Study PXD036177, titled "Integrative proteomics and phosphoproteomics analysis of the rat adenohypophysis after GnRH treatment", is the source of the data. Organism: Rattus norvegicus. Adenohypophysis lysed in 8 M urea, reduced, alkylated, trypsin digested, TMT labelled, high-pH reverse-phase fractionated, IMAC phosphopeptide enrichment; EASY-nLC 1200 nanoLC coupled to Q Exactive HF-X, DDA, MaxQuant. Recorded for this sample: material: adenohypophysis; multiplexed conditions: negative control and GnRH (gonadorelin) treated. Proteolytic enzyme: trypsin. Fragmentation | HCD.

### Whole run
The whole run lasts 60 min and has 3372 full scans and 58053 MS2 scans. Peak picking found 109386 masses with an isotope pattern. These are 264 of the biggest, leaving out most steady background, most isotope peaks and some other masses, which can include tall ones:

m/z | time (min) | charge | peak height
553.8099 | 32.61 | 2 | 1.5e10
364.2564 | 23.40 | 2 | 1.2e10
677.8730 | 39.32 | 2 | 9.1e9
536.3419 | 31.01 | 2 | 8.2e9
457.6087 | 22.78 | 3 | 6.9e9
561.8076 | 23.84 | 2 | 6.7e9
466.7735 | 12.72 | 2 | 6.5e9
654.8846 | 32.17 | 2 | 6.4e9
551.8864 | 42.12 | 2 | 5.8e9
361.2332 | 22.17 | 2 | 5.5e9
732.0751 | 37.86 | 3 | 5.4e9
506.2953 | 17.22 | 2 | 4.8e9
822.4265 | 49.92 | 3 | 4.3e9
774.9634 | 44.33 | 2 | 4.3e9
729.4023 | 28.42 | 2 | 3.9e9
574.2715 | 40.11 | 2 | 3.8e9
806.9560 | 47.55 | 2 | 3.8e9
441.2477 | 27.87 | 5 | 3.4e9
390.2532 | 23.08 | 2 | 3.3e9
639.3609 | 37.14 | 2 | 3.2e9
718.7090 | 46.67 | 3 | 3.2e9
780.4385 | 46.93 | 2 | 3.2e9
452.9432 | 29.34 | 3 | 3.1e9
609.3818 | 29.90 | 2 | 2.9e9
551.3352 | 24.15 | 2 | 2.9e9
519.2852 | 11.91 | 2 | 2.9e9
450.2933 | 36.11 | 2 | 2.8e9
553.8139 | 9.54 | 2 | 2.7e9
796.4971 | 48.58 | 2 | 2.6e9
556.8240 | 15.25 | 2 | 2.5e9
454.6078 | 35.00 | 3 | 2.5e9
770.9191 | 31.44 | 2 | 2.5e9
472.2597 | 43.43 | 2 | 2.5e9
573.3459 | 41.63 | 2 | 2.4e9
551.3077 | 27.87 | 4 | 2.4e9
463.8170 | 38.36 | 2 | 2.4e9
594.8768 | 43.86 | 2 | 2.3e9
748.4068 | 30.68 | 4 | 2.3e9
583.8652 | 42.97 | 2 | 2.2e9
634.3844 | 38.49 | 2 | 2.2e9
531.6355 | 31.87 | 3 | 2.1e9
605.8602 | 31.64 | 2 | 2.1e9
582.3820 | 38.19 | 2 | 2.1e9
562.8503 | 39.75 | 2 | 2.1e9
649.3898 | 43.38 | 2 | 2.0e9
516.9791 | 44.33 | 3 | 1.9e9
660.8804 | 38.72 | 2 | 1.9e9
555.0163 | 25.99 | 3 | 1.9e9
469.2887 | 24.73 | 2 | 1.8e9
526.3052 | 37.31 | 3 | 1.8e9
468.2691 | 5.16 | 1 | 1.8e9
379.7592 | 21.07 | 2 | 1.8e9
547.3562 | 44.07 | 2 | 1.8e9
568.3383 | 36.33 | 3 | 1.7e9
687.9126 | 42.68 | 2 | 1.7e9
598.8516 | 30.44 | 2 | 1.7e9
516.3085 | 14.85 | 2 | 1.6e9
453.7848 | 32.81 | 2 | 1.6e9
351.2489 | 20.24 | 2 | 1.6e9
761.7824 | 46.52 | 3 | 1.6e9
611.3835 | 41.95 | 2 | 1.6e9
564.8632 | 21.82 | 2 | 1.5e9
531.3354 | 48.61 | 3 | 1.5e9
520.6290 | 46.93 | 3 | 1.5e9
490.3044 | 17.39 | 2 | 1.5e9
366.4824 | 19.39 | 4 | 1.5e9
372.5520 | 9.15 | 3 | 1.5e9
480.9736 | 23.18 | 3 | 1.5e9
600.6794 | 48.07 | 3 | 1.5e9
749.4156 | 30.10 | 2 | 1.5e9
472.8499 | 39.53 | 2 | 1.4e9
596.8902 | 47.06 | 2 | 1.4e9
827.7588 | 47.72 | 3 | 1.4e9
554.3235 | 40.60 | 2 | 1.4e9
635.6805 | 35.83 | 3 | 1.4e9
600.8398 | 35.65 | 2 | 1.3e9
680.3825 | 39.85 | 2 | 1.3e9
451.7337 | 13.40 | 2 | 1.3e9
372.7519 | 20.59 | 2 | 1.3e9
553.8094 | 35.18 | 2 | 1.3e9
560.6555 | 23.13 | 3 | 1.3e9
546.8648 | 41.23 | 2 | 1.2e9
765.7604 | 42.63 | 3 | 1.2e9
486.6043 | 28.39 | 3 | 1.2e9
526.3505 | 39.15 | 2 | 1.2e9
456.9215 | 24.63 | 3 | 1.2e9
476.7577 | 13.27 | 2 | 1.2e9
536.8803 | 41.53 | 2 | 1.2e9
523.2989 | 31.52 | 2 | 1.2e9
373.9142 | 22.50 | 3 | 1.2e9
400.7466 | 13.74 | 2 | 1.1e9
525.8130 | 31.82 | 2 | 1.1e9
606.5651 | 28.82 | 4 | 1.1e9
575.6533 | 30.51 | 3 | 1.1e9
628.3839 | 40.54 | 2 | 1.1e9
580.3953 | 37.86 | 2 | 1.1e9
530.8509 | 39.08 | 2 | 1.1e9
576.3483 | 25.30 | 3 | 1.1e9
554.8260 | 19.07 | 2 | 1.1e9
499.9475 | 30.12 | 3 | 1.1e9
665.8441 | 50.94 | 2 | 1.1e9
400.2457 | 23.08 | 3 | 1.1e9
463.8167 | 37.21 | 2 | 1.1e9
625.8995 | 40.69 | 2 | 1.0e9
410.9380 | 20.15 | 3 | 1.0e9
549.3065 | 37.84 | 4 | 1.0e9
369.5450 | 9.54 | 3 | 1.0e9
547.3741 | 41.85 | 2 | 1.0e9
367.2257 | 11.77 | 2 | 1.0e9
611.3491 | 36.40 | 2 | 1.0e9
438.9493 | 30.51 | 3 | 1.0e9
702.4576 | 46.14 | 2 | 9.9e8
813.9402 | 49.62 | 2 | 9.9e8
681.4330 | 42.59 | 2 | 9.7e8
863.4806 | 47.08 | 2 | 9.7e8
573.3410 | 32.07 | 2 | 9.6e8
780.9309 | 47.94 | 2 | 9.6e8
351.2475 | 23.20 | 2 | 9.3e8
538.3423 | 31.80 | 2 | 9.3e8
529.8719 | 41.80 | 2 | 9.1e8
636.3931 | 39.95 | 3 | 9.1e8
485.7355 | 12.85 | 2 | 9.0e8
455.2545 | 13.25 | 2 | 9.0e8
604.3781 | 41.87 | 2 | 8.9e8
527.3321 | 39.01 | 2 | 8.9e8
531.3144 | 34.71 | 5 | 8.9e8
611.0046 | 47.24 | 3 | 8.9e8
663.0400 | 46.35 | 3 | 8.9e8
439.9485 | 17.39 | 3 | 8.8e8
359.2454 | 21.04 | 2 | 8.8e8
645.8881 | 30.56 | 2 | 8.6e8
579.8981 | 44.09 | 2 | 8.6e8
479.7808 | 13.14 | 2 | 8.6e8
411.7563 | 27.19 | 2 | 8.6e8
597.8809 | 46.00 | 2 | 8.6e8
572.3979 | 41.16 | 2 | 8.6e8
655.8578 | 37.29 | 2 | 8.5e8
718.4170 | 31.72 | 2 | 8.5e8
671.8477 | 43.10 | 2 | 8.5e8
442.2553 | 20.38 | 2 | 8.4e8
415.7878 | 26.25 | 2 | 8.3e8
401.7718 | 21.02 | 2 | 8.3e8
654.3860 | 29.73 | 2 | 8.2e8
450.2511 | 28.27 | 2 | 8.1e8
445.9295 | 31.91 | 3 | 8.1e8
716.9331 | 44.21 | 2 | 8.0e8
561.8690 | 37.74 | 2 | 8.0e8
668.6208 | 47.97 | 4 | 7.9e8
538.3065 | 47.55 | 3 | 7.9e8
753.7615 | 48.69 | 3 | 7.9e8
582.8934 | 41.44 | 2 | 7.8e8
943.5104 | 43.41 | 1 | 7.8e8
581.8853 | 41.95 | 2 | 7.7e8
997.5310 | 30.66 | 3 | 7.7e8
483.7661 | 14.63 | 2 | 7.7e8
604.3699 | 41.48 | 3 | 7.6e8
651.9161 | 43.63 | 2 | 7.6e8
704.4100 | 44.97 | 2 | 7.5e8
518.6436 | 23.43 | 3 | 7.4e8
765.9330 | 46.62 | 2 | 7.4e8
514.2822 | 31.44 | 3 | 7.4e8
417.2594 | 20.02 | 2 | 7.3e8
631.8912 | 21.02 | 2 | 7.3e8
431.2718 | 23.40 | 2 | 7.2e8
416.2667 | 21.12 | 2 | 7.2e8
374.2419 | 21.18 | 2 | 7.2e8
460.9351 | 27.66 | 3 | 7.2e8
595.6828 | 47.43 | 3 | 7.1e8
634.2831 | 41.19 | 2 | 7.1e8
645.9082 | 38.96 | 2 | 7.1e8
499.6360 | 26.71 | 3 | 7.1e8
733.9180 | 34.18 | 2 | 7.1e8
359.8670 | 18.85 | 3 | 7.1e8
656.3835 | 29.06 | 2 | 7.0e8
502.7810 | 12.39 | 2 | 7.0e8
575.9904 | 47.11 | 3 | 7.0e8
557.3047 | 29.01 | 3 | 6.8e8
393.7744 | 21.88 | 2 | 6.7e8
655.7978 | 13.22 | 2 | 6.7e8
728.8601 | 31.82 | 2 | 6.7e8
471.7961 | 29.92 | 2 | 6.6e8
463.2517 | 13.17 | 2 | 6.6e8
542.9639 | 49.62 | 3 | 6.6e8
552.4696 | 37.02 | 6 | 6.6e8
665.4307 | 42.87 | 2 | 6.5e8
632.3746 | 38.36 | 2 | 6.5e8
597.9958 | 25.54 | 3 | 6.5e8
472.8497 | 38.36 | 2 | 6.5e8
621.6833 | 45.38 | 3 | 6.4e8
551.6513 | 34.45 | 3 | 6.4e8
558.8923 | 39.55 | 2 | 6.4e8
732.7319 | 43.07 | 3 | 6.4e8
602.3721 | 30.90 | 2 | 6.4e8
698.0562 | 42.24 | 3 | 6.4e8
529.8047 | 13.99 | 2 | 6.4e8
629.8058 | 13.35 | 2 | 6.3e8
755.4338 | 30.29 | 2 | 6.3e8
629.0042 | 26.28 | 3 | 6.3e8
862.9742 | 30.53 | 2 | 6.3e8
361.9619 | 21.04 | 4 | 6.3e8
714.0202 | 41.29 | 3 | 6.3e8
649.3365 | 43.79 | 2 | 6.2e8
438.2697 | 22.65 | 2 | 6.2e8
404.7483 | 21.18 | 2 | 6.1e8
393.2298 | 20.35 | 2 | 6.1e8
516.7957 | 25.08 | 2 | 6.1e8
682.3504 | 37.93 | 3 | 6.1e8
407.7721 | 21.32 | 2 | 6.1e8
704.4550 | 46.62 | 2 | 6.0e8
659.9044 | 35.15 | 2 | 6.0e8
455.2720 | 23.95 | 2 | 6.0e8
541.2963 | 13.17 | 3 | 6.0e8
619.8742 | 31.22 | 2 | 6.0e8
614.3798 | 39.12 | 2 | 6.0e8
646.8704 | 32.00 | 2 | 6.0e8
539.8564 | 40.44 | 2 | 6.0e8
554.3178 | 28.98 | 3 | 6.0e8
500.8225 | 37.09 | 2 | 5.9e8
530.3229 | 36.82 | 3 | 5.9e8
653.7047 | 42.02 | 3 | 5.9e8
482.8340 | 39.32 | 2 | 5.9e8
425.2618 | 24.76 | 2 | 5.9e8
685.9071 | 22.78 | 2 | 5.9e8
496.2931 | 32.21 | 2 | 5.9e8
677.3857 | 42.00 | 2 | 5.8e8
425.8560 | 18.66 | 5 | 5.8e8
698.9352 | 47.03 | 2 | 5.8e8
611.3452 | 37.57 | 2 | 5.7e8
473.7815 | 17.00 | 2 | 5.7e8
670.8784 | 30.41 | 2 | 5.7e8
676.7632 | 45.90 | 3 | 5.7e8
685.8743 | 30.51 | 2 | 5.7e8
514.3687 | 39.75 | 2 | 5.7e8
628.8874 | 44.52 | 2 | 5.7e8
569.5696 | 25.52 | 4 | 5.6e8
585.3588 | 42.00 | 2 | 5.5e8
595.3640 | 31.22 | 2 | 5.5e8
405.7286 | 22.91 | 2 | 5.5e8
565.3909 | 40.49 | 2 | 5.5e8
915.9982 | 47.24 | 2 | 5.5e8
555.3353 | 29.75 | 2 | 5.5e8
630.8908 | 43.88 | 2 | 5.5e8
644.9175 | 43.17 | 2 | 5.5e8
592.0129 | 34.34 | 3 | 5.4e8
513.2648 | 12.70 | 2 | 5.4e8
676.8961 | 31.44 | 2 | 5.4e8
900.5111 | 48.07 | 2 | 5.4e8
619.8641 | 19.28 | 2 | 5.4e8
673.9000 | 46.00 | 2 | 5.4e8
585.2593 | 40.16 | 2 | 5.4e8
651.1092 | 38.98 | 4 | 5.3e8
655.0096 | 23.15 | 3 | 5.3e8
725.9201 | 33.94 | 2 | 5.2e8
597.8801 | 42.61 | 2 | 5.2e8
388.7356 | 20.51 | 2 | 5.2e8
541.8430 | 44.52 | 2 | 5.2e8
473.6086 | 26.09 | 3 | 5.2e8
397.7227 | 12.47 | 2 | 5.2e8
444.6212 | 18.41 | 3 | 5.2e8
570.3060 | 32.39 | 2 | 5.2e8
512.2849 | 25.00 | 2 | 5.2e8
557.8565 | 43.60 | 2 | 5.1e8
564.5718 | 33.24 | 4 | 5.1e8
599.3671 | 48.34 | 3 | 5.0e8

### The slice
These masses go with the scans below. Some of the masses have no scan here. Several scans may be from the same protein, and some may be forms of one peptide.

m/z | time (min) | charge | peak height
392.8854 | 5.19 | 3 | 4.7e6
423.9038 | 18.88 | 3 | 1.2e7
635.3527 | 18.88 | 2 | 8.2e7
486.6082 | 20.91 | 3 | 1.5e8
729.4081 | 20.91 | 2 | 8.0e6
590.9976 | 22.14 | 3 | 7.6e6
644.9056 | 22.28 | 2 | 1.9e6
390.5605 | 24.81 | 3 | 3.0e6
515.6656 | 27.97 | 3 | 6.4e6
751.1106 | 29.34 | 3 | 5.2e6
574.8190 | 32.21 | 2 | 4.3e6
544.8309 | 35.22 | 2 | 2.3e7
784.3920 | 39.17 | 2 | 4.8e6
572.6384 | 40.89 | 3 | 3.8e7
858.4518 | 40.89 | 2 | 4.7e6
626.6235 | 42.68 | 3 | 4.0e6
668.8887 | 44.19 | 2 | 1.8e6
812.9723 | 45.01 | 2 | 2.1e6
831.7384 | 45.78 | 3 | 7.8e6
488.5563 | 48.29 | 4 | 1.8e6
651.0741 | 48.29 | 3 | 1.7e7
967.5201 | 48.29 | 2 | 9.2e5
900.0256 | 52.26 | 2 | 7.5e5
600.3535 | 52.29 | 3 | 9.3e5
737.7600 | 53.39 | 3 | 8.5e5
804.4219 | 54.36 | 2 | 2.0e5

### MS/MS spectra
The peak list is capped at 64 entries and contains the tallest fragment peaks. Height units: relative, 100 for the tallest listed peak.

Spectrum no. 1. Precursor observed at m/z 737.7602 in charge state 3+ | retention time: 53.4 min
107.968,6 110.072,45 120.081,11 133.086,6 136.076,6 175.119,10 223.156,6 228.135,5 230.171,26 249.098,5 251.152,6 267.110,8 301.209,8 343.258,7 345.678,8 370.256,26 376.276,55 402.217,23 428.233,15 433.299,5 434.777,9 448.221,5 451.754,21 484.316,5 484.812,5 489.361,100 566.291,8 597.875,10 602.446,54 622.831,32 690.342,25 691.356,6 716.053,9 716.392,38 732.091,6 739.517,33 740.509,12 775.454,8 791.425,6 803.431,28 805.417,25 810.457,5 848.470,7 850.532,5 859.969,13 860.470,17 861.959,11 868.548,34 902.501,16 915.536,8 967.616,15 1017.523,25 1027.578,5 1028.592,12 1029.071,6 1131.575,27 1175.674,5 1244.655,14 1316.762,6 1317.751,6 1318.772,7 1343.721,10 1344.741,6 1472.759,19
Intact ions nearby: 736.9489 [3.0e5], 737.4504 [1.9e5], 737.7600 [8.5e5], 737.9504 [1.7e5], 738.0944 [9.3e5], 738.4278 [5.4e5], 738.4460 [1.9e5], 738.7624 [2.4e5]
Call: [+229.1629]-AC[+57.0215]TQLVDNLVEHILK[+229.1629] - 0.99
Protein: Nipped-B protein (Nipbl, A0A0G2K0J4)
Peak labels:
376.28 → y1
489.36 → y2
602.45 → y3
370.26 → y4^2
868.55 → y5
434.78 → y5^2
967.62 → y6
484.32 → y6^2
597.88 → y8^2
301.21 → b1
690.34 → b4
803.43 → b5
902.50 → b6
1017.52 → b7
1131.58 → b8
1244.66 → b9
1343.72 → b10
1472.76 → b11
805.42 → b12^2
861.96 → b13^2
850.53 → y5-H2O
732.09 → prec-NH3^3
223.16 → HI-CO internal
228.14 → NL internal
249.10 → EH-H2O internal
251.15 → HI internal
267.11 → EH internal
110.07 → imm. H
230.17 → intact tag

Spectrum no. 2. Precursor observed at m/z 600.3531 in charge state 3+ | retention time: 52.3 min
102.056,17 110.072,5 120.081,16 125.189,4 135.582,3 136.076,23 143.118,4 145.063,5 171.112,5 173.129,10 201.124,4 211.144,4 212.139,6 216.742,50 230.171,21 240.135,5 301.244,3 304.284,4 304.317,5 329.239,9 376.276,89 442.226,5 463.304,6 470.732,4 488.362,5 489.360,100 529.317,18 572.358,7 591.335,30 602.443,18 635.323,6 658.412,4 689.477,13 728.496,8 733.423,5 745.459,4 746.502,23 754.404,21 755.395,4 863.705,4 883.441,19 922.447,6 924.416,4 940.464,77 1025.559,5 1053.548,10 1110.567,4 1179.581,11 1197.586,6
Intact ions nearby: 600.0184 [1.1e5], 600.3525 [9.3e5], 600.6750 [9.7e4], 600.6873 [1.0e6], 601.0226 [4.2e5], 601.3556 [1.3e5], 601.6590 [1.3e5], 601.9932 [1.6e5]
Call: [+229.1629]-VFDYEGLGSLLK[+229.1629] - 0.99
Protein: a variant or close relative of Dedicator of cyto-kinesis 1 (Dock1, A0ABK0LYE1)
Peak labels:
376.28 → y1
489.36 → y2
602.44 → y3
689.48 → y4
746.50 → y5
329.24 → b1
591.34 → b3
754.40 → b4
883.44 → b5
940.46 → b6
1053.55 → b7
1110.57 → b8
922.45 → b6-H2O
1179.58 → b9-H2O
301.24 → a1
1025.56 → a7
143.12 → GL-CO internal
145.06 → GS internal
171.11 → GL internal
173.13 → SL-CO internal
201.12 → SL internal
102.06 → imm. E
120.08 → imm. F
136.08 → imm. Y
230.17 → intact tag

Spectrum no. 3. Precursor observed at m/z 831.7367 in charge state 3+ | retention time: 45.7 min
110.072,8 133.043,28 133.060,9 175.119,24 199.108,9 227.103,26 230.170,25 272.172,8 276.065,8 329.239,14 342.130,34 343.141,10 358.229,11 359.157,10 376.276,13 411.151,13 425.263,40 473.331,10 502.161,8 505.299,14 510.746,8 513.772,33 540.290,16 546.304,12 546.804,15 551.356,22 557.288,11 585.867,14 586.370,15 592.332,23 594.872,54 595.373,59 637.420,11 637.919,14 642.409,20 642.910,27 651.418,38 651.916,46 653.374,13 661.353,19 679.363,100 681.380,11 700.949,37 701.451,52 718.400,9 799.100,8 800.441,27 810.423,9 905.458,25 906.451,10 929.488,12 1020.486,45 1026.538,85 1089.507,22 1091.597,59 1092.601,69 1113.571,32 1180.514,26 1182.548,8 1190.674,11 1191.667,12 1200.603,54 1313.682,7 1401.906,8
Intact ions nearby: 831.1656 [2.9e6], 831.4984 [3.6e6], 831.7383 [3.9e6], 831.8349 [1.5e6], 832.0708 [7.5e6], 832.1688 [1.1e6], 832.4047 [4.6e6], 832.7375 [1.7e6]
Call: [+229.1629]-QFSSPEDC[+57.0215]LSSPEFLDHIR - 0.99
Protein: Neuroglobin (Ngb, A0ABK0M448)
Peak labels:
175.12 → y1
425.26 → y3
540.29 → y4
653.37 → y5
800.44 → y6
929.49 → y7
1026.54 → y8
513.77 → y8^2
1113.57 → y9
557.29 → y9^2
1200.60 → y10
1313.68 → y11
358.23 → b1
505.30 → b2
592.33 → b3
679.36 → b4
905.46 → b6
1020.49 → b7
1180.51 → b8
661.35 → b4-H2O
199.11 → PE-CO internal
227.10 → PE internal
276.07 → DC[+57.0215] internal
342.13 → PED internal
502.16 → PEDC[+57.0215] internal
110.07 → imm. H
133.04 → imm. C(cam)
230.17 → intact tag
Apparently also in the isolation window: [+229.1629]-K[+229.1629]ISSVQSIVPALEIANAHR (3+, m/z 831.17): y6 681.38, y7 810.42, y10 1091.60, y11 1190.67

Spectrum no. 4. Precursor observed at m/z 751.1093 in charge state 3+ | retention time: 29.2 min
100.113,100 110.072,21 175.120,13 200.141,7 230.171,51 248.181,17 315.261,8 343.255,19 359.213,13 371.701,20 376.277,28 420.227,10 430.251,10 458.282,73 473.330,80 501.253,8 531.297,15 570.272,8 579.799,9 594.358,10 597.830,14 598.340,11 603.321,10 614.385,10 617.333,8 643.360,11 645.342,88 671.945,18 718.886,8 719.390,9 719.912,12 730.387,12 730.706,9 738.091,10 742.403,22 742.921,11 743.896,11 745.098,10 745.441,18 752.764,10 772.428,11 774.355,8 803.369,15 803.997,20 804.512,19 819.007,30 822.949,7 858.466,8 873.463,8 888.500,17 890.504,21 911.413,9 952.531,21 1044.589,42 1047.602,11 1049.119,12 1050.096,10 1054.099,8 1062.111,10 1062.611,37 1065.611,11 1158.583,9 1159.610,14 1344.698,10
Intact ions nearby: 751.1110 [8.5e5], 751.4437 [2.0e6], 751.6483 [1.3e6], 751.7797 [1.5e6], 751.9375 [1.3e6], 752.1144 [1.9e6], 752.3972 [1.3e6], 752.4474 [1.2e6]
Call: [+229.1629]-VQK[+229.1629]DQELEQYK[+229.1629]R - 0.60
Protein: Cytoplasmic dynein 2 light intermediate chain 1 (Dync2li1, Q6AY43), if the peptide is right
Peak labels:
175.12 → y1
952.53 → y5
1065.61 → y6
597.83 → y7^2
1047.60 → y6-H2O
745.10 → prec-H2O^3

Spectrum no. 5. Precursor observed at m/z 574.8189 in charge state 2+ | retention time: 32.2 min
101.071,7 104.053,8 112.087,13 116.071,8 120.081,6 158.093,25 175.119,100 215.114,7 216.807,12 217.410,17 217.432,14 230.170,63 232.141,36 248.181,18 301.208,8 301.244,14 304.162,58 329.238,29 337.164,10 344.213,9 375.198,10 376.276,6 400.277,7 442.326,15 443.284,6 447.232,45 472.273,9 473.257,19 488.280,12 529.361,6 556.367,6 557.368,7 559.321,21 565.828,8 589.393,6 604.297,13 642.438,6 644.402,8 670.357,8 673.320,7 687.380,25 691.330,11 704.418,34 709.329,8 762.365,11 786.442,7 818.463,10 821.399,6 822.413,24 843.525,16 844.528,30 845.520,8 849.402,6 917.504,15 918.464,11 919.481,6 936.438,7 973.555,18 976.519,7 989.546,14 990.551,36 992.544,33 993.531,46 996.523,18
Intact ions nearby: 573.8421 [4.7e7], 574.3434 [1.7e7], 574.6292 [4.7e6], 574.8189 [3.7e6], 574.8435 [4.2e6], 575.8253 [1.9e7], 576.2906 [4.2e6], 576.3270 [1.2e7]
Call: [+229.1629]-VSLLC[+57.0215]DGR - 0.95
Protein: Synaptotagmin-6 (Syt6, Q62746)
Peak labels:
175.12 → y1
232.14 → y2
329.24 → b1
529.36 → b3
642.44 → b4
917.50 → b6
158.09 → y1-NH3
215.11 → y2-NH3
301.24 → a1
112.09 → imm. R-NH3
230.17 → intact tag

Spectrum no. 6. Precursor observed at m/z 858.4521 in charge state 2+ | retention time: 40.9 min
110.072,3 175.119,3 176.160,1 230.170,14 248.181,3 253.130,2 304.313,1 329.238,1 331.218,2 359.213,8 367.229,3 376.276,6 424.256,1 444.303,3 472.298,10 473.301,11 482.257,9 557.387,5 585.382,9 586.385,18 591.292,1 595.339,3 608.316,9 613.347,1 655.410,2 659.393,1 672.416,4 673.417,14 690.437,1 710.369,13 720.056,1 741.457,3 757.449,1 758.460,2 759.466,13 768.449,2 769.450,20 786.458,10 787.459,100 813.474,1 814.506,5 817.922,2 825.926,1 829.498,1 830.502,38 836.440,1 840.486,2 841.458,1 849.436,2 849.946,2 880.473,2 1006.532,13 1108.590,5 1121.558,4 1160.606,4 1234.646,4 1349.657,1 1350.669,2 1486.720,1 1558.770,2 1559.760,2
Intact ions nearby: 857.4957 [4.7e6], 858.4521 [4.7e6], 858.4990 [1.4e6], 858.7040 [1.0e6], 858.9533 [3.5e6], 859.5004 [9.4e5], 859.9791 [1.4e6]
Call: [+229.1629]-HDLN[+0.9840]GLIDQAFSR - 0.99
Protein: Threonine synthase-like 2 (Thnsl2, Q5M7T9)
Peak labels:
175.12 → y1
608.32 → y5
1006.53 → y9
1121.56 → y10
1234.65 → y11
367.23 → b1
482.26 → b2
595.34 → b3
710.37 → b4
880.47 → b6
1108.59 → b8
591.29 → y5-NH3
849.44 → prec-H2O^2
110.07 → imm. H
230.17 → intact tag

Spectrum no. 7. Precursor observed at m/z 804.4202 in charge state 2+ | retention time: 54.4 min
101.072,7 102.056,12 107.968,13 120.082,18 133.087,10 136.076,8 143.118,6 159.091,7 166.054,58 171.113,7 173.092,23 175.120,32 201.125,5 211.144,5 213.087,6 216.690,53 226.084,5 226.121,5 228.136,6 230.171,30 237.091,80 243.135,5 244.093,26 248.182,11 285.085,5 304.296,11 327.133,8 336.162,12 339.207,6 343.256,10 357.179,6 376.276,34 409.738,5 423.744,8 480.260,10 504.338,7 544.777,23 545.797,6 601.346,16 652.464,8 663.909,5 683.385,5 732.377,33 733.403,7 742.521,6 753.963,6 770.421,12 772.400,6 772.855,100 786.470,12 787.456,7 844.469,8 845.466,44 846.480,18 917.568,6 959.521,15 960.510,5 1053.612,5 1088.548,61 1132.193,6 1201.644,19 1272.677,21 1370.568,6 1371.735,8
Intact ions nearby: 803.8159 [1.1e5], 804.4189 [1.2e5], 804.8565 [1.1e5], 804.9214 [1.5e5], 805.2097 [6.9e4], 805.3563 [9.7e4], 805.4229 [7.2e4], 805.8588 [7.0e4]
Call: [+229.1629]-LEEMINELAVAM[+15.9949] - 0.99
Protein: Transmembrane emp24 domain-containing protein 2 (Tmed2, Q63524)
Peak labels:
166.05 → y1
237.09 → y2
336.16 → y3
343.26 → b1
601.35 → b3
732.38 → b4
845.47 → b5
959.52 → b6
1088.55 → b7
1201.64 → b8
1272.68 → b9
1371.74 → b10
173.09 → y2-CH4SO
357.18 → INE internal
102.06 → imm. E
230.17 → intact tag

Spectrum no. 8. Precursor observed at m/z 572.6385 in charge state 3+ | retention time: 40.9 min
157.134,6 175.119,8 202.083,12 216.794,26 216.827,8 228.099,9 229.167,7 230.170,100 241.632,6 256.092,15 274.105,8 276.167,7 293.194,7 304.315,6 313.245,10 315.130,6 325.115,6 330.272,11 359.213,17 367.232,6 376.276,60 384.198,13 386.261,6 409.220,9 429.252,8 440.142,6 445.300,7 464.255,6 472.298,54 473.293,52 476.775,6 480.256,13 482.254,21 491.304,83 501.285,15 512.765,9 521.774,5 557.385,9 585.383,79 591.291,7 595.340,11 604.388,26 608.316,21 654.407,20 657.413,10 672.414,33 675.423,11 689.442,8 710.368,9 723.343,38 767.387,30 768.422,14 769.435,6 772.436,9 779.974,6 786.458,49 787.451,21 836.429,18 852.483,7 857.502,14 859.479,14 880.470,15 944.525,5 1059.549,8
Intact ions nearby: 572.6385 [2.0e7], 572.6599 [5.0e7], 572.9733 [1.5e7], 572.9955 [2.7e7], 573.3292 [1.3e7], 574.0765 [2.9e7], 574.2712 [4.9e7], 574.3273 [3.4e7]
Same neutral mass as scan 6, in a different charge state and at about the same time. Shared peaks include scan 6's b1, b2, b3, b4, b6, y1 and y5.
Call: [+229.1629]-HDLN[+0.9840]GLIDQAFSR - 0.99
Protein: Threonine synthase-like 2 (Thnsl2, Q5M7T9)
Peak labels:
175.12 → y1
409.22 → y3
480.26 → y4
608.32 → y5
723.34 → y6
836.43 → y7
367.23 → b1
482.25 → b2
241.63 → b2^2
595.34 → b3
710.37 → b4
767.39 → b5
384.20 → b5^2
880.47 → b6
591.29 → y5-NH3
852.48 → a6
230.17 → intact tag

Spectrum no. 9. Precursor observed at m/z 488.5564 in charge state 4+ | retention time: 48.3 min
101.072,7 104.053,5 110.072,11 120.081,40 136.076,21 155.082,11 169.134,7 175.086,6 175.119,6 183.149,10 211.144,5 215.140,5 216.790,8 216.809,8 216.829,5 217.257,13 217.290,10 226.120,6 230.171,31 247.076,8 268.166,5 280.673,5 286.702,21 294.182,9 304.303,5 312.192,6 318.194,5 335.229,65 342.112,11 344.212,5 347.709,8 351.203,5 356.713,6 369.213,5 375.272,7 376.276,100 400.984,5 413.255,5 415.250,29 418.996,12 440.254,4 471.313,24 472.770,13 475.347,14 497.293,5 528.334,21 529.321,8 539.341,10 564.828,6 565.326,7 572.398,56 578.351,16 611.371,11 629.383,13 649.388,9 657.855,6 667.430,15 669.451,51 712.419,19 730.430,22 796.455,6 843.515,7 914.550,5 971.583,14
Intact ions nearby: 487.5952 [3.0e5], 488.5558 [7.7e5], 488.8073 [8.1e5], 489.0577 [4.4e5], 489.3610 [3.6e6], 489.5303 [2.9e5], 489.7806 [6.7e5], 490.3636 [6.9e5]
Call: [+229.1629]-NALTTLAGPLTPPVK[+229.1629] - 0.99
Protein: Wolf-Hirschhorn syndrome candidate 2 (Human) (Nelfa, Q5U2N1)
Peak labels:
376.28 → y1
475.35 → y2
572.40 → y3
286.70 → y3^2
669.45 → y4
335.23 → y4^2
344.21 → b1
415.25 → b2
528.33 → b3
629.38 → b4
730.43 → b5
843.52 → b6
914.55 → b7
971.58 → b8
611.37 → b4-H2O
712.42 → b5-H2O
155.08 → GP internal
183.15 → PL-CO internal
211.14 → PL internal
215.14 → LT internal
226.12 → AGP internal
268.17 → GPL internal
294.18 → PPV internal
312.19 → PLT internal
369.21 → GPLT internal
230.17 → intact tag

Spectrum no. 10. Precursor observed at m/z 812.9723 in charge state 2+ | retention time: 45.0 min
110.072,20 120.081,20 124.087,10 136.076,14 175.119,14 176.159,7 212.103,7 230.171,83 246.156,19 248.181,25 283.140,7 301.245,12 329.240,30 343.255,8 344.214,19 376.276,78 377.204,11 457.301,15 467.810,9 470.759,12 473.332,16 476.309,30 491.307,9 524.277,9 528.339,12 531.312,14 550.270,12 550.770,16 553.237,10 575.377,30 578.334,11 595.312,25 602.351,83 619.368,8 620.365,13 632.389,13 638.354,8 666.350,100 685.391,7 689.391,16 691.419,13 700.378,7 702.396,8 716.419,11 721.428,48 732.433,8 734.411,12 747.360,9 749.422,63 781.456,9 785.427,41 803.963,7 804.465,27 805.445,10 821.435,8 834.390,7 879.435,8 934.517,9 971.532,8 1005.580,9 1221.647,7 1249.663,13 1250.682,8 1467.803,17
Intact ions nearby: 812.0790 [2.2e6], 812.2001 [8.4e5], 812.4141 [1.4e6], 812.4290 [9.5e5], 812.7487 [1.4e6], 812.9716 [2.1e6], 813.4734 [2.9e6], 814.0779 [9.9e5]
Call: [+229.1629]-NLYNSILSDK[+229.1629] - 0.99
Protein: Nipped-B protein (Nipbl, A0A0G2K0J4)
Peak labels:
376.28 → y1
491.31 → y2
578.33 → y3
691.42 → y4
1005.58 → y7
344.21 → b1
457.30 → b2
620.37 → b3
734.41 → b4
821.44 → b5
934.52 → b6
1249.66 → b9
602.35 → b3-H2O
803.96 → prec-H2O^2
804.47 → prec-NH3^2
136.08 → imm. Y
230.17 → intact tag

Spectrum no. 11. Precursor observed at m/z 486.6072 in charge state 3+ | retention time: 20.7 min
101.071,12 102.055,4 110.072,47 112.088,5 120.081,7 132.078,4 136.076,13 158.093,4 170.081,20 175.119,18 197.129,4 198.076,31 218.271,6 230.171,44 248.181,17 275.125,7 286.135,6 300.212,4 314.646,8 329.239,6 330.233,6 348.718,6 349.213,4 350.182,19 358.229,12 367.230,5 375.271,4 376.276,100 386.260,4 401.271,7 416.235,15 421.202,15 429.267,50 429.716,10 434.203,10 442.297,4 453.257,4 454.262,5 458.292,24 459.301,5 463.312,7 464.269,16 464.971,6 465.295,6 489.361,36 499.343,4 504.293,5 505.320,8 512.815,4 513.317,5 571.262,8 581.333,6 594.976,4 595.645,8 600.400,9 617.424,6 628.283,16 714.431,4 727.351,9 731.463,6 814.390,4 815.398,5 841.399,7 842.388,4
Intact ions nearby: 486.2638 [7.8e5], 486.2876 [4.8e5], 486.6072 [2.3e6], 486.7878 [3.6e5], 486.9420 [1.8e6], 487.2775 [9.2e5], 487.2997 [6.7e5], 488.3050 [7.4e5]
Call: [+229.1629]-GYFDEQLK[+229.1629] - 0.85
Protein: Large ribosomal subunit protein mL49 (Mrpl49, A0A8I6AG94)
Peak labels:
376.28 → y1
489.36 → y2
617.42 → y3
841.40 → b5
600.40 → y3-NH3
101.07 → imm. Q
102.06 → imm. E
120.08 → imm. F
136.08 → imm. Y
230.17 → intact tag

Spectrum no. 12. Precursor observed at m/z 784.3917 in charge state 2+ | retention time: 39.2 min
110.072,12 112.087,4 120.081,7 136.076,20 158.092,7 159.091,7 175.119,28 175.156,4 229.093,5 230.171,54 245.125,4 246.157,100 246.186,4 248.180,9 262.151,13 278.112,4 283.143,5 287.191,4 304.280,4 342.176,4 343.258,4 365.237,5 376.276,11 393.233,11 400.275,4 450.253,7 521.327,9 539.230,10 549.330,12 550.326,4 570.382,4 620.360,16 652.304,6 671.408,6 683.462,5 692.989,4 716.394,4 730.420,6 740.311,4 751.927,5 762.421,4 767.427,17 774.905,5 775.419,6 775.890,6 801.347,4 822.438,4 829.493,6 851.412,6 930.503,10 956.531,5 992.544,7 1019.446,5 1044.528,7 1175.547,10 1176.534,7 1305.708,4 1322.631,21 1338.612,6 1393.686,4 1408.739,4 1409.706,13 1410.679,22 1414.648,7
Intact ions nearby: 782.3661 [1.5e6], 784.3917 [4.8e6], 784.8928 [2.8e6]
Call: [+229.1629]-YGVAFYNYDAR - 0.99
Protein: Dedicator of cyto-kinesis 1 (Dock1, A0ABK0LYE1)
Peak labels:
175.12 → y1
246.16 → y2
801.35 → y6
1019.45 → y8
1175.55 → y10
393.23 → b1
450.25 → b2
549.33 → b3
620.36 → b4
767.43 → b5
930.50 → b6
1044.53 → b7
1322.63 → b9
1393.69 → b10
158.09 → y1-NH3
365.24 → a1
521.33 → a3
775.89 → prec-NH3^2
278.11 → YN internal
112.09 → imm. R-NH3
120.08 → imm. F
136.08 → imm. Y
230.17 → intact tag

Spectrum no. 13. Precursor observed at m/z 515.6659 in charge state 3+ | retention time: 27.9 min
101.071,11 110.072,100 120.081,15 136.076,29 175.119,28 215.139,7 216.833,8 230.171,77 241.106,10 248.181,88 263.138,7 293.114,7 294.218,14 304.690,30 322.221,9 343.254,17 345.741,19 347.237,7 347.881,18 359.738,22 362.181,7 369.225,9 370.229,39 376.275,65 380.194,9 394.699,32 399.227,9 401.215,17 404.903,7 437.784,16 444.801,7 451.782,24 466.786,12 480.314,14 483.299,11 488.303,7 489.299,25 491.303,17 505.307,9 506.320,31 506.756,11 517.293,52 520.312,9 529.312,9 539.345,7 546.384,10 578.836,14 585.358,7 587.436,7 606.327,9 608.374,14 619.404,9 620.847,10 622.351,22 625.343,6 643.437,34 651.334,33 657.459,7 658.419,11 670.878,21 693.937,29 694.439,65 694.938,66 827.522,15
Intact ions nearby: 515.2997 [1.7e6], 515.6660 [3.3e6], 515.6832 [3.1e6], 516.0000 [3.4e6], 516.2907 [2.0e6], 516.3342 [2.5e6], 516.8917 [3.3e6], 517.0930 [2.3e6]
Call: [+229.1629]-K[+229.1629]MPSPGLK[+229.1629] - 0.99
Protein: WD repeat-containing protein 43 (Wdr43, G3V920)
Peak labels:
376.28 → y1
546.38 → y3
643.44 → y4
322.22 → y4^2
827.52 → y6
587.44 → b1
294.22 → b1^2
359.74 → b2^2
451.78 → b4^2
585.36 → b7^2
491.30 → b5-H2O^2
520.31 → b6-NH3^2
230.17 → intact tag

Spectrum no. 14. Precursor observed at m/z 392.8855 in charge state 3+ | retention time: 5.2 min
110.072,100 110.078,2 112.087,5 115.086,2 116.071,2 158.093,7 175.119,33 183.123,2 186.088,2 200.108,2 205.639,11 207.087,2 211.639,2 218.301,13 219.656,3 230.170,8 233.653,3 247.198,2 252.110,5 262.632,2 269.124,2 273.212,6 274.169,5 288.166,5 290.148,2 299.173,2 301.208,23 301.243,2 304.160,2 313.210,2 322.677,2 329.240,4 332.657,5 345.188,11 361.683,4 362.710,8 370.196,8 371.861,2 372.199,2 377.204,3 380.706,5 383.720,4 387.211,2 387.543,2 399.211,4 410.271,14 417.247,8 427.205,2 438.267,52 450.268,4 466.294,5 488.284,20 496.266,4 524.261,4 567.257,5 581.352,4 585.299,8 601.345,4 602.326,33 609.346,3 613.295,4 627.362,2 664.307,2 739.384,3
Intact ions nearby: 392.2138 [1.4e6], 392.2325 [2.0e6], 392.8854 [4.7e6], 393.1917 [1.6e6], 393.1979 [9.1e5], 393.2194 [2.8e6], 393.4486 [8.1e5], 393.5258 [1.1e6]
Call: [+229.1629]-AHHNALER - 0.99
Protein: Protein max (Max, P52164)
Peak labels:
175.12 → y1
304.16 → y2
417.25 → y3
488.28 → y4
602.33 → y5
739.38 → y6
370.20 → y6^2
301.21 → b1
438.27 → b2
288.17 → b3^2
345.19 → b4^2
380.71 → b5^2
158.09 → y1-NH3
585.30 → y5-NH3
361.68 → y6-NH3^2
273.21 → a1
410.27 → a2
387.21 → prec-NH3^3
186.09 → NA internal
252.11 → HN internal
299.17 → NAL internal
110.07 → imm. H
112.09 → imm. R-NH3
230.17 → intact tag
387.54 → prec-NH3^3 isotope

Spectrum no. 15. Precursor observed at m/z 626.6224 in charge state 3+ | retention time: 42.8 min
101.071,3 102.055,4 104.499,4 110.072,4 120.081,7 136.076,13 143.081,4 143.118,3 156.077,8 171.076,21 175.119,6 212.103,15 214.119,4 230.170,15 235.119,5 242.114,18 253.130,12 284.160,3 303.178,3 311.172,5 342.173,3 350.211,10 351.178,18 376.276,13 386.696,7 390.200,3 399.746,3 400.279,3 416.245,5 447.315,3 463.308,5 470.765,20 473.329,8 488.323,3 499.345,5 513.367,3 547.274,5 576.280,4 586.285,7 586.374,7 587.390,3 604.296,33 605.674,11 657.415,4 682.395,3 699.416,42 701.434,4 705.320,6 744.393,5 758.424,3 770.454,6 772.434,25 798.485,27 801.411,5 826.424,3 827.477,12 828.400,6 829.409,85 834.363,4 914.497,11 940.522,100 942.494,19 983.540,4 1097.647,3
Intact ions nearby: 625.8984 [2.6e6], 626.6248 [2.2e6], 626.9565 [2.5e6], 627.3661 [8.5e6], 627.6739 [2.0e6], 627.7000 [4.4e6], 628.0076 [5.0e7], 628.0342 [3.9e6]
Call: [+229.1629]-C[+57.0215]WEENQYLLC[+57.0215]PH - 0.65
Protein: Threonine synthase-like 2 (Thnsl2, Q5M7T9), if the peptide is right
Peak labels:
156.08 → y1
253.13 → y2
390.20 → b1
576.28 → b2
705.32 → b3
834.36 → b4
235.12 → y2-H2O
101.07 → imm. Q
102.06 → imm. E
110.07 → imm. H
136.08 → imm. Y
230.17 → intact tag

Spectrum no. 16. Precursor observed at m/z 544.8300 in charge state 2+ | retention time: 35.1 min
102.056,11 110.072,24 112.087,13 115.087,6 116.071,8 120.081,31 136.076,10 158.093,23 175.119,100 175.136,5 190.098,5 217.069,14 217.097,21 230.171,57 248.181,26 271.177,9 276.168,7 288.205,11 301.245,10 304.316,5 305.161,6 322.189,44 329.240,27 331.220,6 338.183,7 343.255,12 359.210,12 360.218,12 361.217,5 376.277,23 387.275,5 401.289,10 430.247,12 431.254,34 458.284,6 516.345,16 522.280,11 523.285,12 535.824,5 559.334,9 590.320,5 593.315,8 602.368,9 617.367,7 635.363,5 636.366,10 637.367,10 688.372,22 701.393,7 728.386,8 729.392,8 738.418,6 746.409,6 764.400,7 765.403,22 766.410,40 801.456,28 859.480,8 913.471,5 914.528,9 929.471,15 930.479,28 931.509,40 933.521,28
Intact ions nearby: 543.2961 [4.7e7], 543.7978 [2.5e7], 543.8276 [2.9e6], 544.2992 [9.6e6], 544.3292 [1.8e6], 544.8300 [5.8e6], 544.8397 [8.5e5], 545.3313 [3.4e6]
Call: [+229.1629]-LESELIR - 0.80; or [+229.1629]-LESELLR - 0.20
Leucine and isoleucine cannot be told apart here.
Protein: Neuroglobin (Ngb, A0ABK0M448)
Peak labels for the leading candidate:
175.12 → y1
288.21 → y2
401.29 → y3
617.37 → y5
746.41 → y6
343.26 → b1
559.33 → b3
688.37 → b4
801.46 → b5
914.53 → b6
158.09 → y1-NH3
271.18 → y2-NH3
728.39 → y6-H2O
729.39 → y6-NH3
535.82 → prec-H2O^2
102.06 → imm. E
112.09 → imm. R-NH3
230.17 → intact tag

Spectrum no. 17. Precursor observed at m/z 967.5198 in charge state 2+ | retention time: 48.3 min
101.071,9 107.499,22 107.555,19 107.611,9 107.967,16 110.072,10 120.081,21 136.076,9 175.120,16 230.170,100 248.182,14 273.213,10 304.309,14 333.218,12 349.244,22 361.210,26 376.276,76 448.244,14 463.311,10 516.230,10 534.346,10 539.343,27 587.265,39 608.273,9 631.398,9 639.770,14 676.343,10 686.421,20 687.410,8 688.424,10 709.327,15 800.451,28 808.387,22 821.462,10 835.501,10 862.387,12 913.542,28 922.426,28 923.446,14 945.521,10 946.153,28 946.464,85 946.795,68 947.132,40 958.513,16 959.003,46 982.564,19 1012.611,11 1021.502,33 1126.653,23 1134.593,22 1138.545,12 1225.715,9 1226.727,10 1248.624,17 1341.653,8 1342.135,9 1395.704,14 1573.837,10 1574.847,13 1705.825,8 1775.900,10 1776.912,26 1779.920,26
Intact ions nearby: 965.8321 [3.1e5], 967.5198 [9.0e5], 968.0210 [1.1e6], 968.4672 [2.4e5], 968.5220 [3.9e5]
Call: [+229.1629]-MSC[+57.0215]TVNVLNFYK[+229.1629] - 0.99
Protein: Dedicator of cyto-kinesis 1 (Dock1, A0ABK0LYE1)
Peak labels:
376.28 → y1
539.34 → y2
686.42 → y3
800.45 → y4
913.54 → y5
1012.61 → y6
1126.65 → y7
1225.72 → y8
1573.84 → y11
361.21 → b1
448.24 → b2
608.27 → b3
709.33 → b4
808.39 → b5
922.43 → b6
1021.50 → b7
1134.59 → b8
1248.62 → b9
1395.70 → b10
333.22 → a1
958.51 → prec-H2O^2
959.00 → prec-NH3^2
120.08 → imm. F
136.08 → imm. Y
230.17 → intact tag
1226.73 → y8 isotope
1574.85 → y11 isotope

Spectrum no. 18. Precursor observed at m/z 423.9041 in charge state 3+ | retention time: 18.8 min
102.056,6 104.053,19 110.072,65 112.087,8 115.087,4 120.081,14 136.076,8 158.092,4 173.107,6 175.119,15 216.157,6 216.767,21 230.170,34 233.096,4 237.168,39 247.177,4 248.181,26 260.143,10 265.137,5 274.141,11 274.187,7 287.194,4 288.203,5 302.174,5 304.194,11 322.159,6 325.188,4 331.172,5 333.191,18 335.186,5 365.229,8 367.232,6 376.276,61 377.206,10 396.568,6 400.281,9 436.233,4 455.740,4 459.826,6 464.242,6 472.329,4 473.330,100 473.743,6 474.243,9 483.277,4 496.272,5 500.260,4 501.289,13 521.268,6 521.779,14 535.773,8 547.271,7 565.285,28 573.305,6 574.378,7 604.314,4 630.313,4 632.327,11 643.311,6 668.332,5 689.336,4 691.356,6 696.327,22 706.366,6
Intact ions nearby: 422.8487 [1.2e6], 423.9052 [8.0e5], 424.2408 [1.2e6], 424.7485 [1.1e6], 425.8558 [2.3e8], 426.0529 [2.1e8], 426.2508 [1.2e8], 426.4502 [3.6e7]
Call: [+229.1629]-M[+15.9949]STMTPK[+229.1629] - 0.99
Protein: Transmembrane emp24 domain-containing protein 2 (Tmed2, Q63524)
Peak labels:
376.28 → y1
473.33 → y2
237.17 → y2^2
574.38 → y3
377.21 → b1
464.24 → b2
565.29 → b3
696.33 → b4
501.29 → b3-CH4SO
547.27 → b3-H2O
632.33 → b4-CH4SO
668.33 → a4
104.05 → imm. M
230.17 → intact tag

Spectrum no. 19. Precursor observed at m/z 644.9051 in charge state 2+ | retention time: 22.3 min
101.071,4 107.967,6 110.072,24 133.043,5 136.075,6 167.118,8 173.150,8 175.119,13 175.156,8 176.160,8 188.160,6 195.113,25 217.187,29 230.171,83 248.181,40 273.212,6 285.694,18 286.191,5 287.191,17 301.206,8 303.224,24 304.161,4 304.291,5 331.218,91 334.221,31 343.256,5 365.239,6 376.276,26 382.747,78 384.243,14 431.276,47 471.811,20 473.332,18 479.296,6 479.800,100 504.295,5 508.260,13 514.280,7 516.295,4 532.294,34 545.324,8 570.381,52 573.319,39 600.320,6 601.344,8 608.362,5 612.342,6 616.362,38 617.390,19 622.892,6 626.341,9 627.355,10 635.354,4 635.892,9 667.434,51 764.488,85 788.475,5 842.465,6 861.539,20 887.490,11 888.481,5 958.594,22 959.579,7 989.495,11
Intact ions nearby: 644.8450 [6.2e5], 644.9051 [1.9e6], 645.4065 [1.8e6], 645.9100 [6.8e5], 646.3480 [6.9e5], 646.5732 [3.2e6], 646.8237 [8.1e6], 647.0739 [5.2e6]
Call: [+229.1629]-TPPPPPPK[+229.1629] - 0.99
Protein: Dedicator of cyto-kinesis 1 (Dock1, A0ABK0LYE1)
Peak labels:
376.28 → y1
473.33 → y2
570.38 → y3
667.43 → y4
334.22 → y4^2
764.49 → y5
382.75 → y5^2
861.54 → y6
431.28 → y6^2
958.59 → y7
479.80 → y7^2
331.22 → b1
303.22 → a1
167.12 → PP-CO internal
195.11 → PP internal
230.17 → intact tag

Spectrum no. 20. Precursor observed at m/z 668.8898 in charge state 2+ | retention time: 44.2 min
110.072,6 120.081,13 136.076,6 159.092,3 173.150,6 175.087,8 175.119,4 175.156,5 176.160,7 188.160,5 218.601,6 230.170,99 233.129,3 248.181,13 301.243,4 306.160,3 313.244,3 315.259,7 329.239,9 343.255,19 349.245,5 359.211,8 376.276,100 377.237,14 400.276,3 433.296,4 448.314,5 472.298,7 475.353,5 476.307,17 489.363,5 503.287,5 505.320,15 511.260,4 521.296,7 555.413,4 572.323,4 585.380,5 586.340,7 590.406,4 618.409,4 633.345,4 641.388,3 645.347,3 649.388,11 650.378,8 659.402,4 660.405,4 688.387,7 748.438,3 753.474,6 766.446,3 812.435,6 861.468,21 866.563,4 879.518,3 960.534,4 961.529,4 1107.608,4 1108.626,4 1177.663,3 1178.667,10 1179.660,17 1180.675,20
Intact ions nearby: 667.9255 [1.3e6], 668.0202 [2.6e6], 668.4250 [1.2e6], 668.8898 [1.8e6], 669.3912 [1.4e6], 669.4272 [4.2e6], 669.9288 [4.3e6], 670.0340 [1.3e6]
Call: [+229.1629]-FVPDSWK[+229.1629] - 0.45
Protein: MARVEL domain containing 2 (Marveld2, A0ABK0LD49), if the peptide is right
Peak labels:
376.28 → y1
649.39 → y3
861.47 → y5
960.53 → y6
377.24 → b1
476.31 → b2
688.39 → b4
349.25 → a1
448.31 → a2
120.08 → imm. F
159.09 → imm. W
230.17 → intact tag
961.53 → y6 isotope

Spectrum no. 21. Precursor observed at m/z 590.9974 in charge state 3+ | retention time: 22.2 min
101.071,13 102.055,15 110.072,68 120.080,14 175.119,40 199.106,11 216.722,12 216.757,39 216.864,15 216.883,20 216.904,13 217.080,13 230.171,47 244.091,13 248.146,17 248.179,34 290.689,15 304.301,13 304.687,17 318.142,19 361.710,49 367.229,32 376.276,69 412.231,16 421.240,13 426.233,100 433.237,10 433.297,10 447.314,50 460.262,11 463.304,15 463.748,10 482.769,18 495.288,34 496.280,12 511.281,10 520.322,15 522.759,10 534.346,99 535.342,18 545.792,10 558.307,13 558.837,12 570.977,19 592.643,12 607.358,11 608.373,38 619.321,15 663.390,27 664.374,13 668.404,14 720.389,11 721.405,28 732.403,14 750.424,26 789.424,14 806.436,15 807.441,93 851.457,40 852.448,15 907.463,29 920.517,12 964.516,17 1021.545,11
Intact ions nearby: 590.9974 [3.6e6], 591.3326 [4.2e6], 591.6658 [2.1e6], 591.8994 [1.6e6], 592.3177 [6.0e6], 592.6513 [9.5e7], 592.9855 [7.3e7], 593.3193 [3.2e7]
Call: [+229.1629]-HQLNELGSESAK[+229.1629] - 0.99
Protein: Nipped-B protein (Nipbl, A0A0G2K0J4)
Peak labels:
376.28 → y1
447.31 → y2
534.35 → y3
663.39 → y4
750.42 → y5
807.44 → y6
920.52 → y7
367.23 → b1
495.29 → b2
248.15 → b2^2
608.37 → b3
304.69 → b3^2
361.71 → b4^2
851.46 → b5
426.23 → b5^2
482.77 → b6^2
1021.55 → b7
511.28 → b7^2
619.32 → b9^2
732.40 → y5-H2O
789.42 → y6-H2O
545.79 → b8-H2O^2
217.08 → SE internal
244.09 → NE internal
101.07 → imm. Q
102.06 → imm. E
110.07 → imm. H
230.17 → intact tag

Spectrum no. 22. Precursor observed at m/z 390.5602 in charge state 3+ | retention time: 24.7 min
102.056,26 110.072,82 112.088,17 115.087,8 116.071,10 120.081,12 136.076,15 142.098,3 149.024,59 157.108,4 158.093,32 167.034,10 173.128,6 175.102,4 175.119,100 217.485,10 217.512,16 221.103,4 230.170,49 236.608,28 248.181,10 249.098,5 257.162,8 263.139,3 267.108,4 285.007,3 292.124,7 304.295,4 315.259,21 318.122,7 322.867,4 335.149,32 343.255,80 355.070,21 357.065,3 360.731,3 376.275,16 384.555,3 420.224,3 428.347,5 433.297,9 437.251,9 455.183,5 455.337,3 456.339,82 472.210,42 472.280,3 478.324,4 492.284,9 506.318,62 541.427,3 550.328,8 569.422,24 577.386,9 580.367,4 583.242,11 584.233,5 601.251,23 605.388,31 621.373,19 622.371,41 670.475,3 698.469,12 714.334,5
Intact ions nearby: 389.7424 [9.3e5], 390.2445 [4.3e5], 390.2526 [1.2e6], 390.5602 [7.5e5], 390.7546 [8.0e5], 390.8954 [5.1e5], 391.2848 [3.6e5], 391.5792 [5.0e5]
Call: [+229.1629]-ILLEHC[+57.0215]R - 0.55; or [+229.1629]-LLLEHC[+57.0215]R - 0.40
Leucine and isoleucine cannot be told apart here.
Protein: Dedicator of cyto-kinesis 1 (Dock1, A0ABK0LYE1)
Peak labels for the leading candidate:
175.12 → y1
335.15 → y2
472.21 → y3
236.61 → y3^2
601.25 → y4
714.33 → y5
343.26 → b1
456.34 → b2
569.42 → b3
698.47 → b4
157.11 → y1-H2O
158.09 → y1-NH3
318.12 → y2-NH3
455.18 → y3-NH3
583.24 → y4-H2O
292.12 → y4-H2O^2
315.26 → a1
428.35 → a2
541.43 → a3
670.48 → a4
384.56 → prec-H2O^3
249.10 → EH-H2O internal
267.11 → EH internal
102.06 → imm. E
110.07 → imm. H
112.09 → imm. R-NH3
230.17 → intact tag

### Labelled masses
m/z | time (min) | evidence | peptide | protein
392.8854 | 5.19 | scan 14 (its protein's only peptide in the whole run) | [+229.1629]-AHHNALER | Max (rests on one peptide)
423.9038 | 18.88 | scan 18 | [+229.1629]-M[+15.9949]STMTPK[+229.1629] | Tmed2
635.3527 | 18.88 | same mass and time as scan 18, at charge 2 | [+229.1629]-M[+15.9949]STMTPK[+229.1629] | Tmed2
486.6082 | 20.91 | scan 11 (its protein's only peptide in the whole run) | [+229.1629]-GYFDEQLK[+229.1629] | Mrpl49 (rests on one peptide)
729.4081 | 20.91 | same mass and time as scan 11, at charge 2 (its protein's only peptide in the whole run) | [+229.1629]-GYFDEQLK[+229.1629] | Mrpl49 (rests on one peptide)
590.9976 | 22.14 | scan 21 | [+229.1629]-HQLNELGSESAK[+229.1629] | Nipbl
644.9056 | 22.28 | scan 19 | [+229.1629]-TPPPPPPK[+229.1629] | Dock1
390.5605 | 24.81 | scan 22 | [+229.1629]-ILLEHC[+57.0215]R (I or L uncertain) | Dock1
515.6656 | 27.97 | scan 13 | [+229.1629]-K[+229.1629]MPSPGLK[+229.1629] | Wdr43
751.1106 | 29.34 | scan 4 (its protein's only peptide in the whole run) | [+229.1629]-VQK[+229.1629]DQELEQYK[+229.1629]R (uncertain) | Dync2li1, if the peptide is right (rests on one peptide)
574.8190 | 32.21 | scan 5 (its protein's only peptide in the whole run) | [+229.1629]-VSLLC[+57.0215]DGR | Syt6 (rests on one peptide)
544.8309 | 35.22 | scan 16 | [+229.1629]-LESELIR (I or L uncertain) | Ngb
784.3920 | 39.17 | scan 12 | [+229.1629]-YGVAFYNYDAR | Dock1
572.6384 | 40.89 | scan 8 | [+229.1629]-HDLN[+0.9840]GLIDQAFSR | Thnsl2
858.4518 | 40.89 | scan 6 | [+229.1629]-HDLN[+0.9840]GLIDQAFSR | Thnsl2
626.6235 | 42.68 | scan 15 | [+229.1629]-C[+57.0215]WEENQYLLC[+57.0215]PH (uncertain) | Thnsl2, if the peptide is right
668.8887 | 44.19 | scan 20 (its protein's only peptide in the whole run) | [+229.1629]-FVPDSWK[+229.1629] (only a guess) | Marveld2, if the peptide is right (rests on one peptide)
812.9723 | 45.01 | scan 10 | [+229.1629]-NLYNSILSDK[+229.1629] | Nipbl
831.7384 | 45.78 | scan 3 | [+229.1629]-QFSSPEDC[+57.0215]LSSPEFLDHIR | Ngb
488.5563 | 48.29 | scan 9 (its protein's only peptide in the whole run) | [+229.1629]-NALTTLAGPLTPPVK[+229.1629] | Nelfa (rests on one peptide)
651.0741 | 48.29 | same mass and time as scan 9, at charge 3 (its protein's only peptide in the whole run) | [+229.1629]-NALTTLAGPLTPPVK[+229.1629] | Nelfa (rests on one peptide)
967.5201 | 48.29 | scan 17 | [+229.1629]-MSC[+57.0215]TVNVLNFYK[+229.1629] | Dock1
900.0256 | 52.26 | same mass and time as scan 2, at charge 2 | [+229.1629]-VFDYEGLGSLLK[+229.1629] | a variant or close relative of Dock1
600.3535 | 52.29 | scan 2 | [+229.1629]-VFDYEGLGSLLK[+229.1629] | a variant or close relative of Dock1
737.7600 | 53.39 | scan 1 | [+229.1629]-AC[+57.0215]TQLVDNLVEHILK[+229.1629] | Nipbl
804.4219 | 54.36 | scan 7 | [+229.1629]-LEEMINELAVAM[+15.9949] | Tmed2

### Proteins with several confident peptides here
- Scans 1, 10 and 21: 3 peptides of Nipped-B protein (Nipbl, A0A0G2K0J4). These scans cover residues 1230-1241, 1964-1978 and 2208-2217 of its 2798 residues.
- Scans 2, 12, 17, 19 and 22: 5 peptides of Dedicator of cyto-kinesis 1 (Dock1, A0ABK0LYE1) or of its close relatives.
- Scans 3 and 16: 2 peptides of Neuroglobin (Ngb, A0ABK0M448). These scans cover residues 29-35 and 73-91 of its 195 residues.
- Scans 7 and 18: 2 peptides of Transmembrane emp24 domain-containing protein 2 (Tmed2, Q63524). These scans cover residues 98-104 and 130-141 of its 201 residues.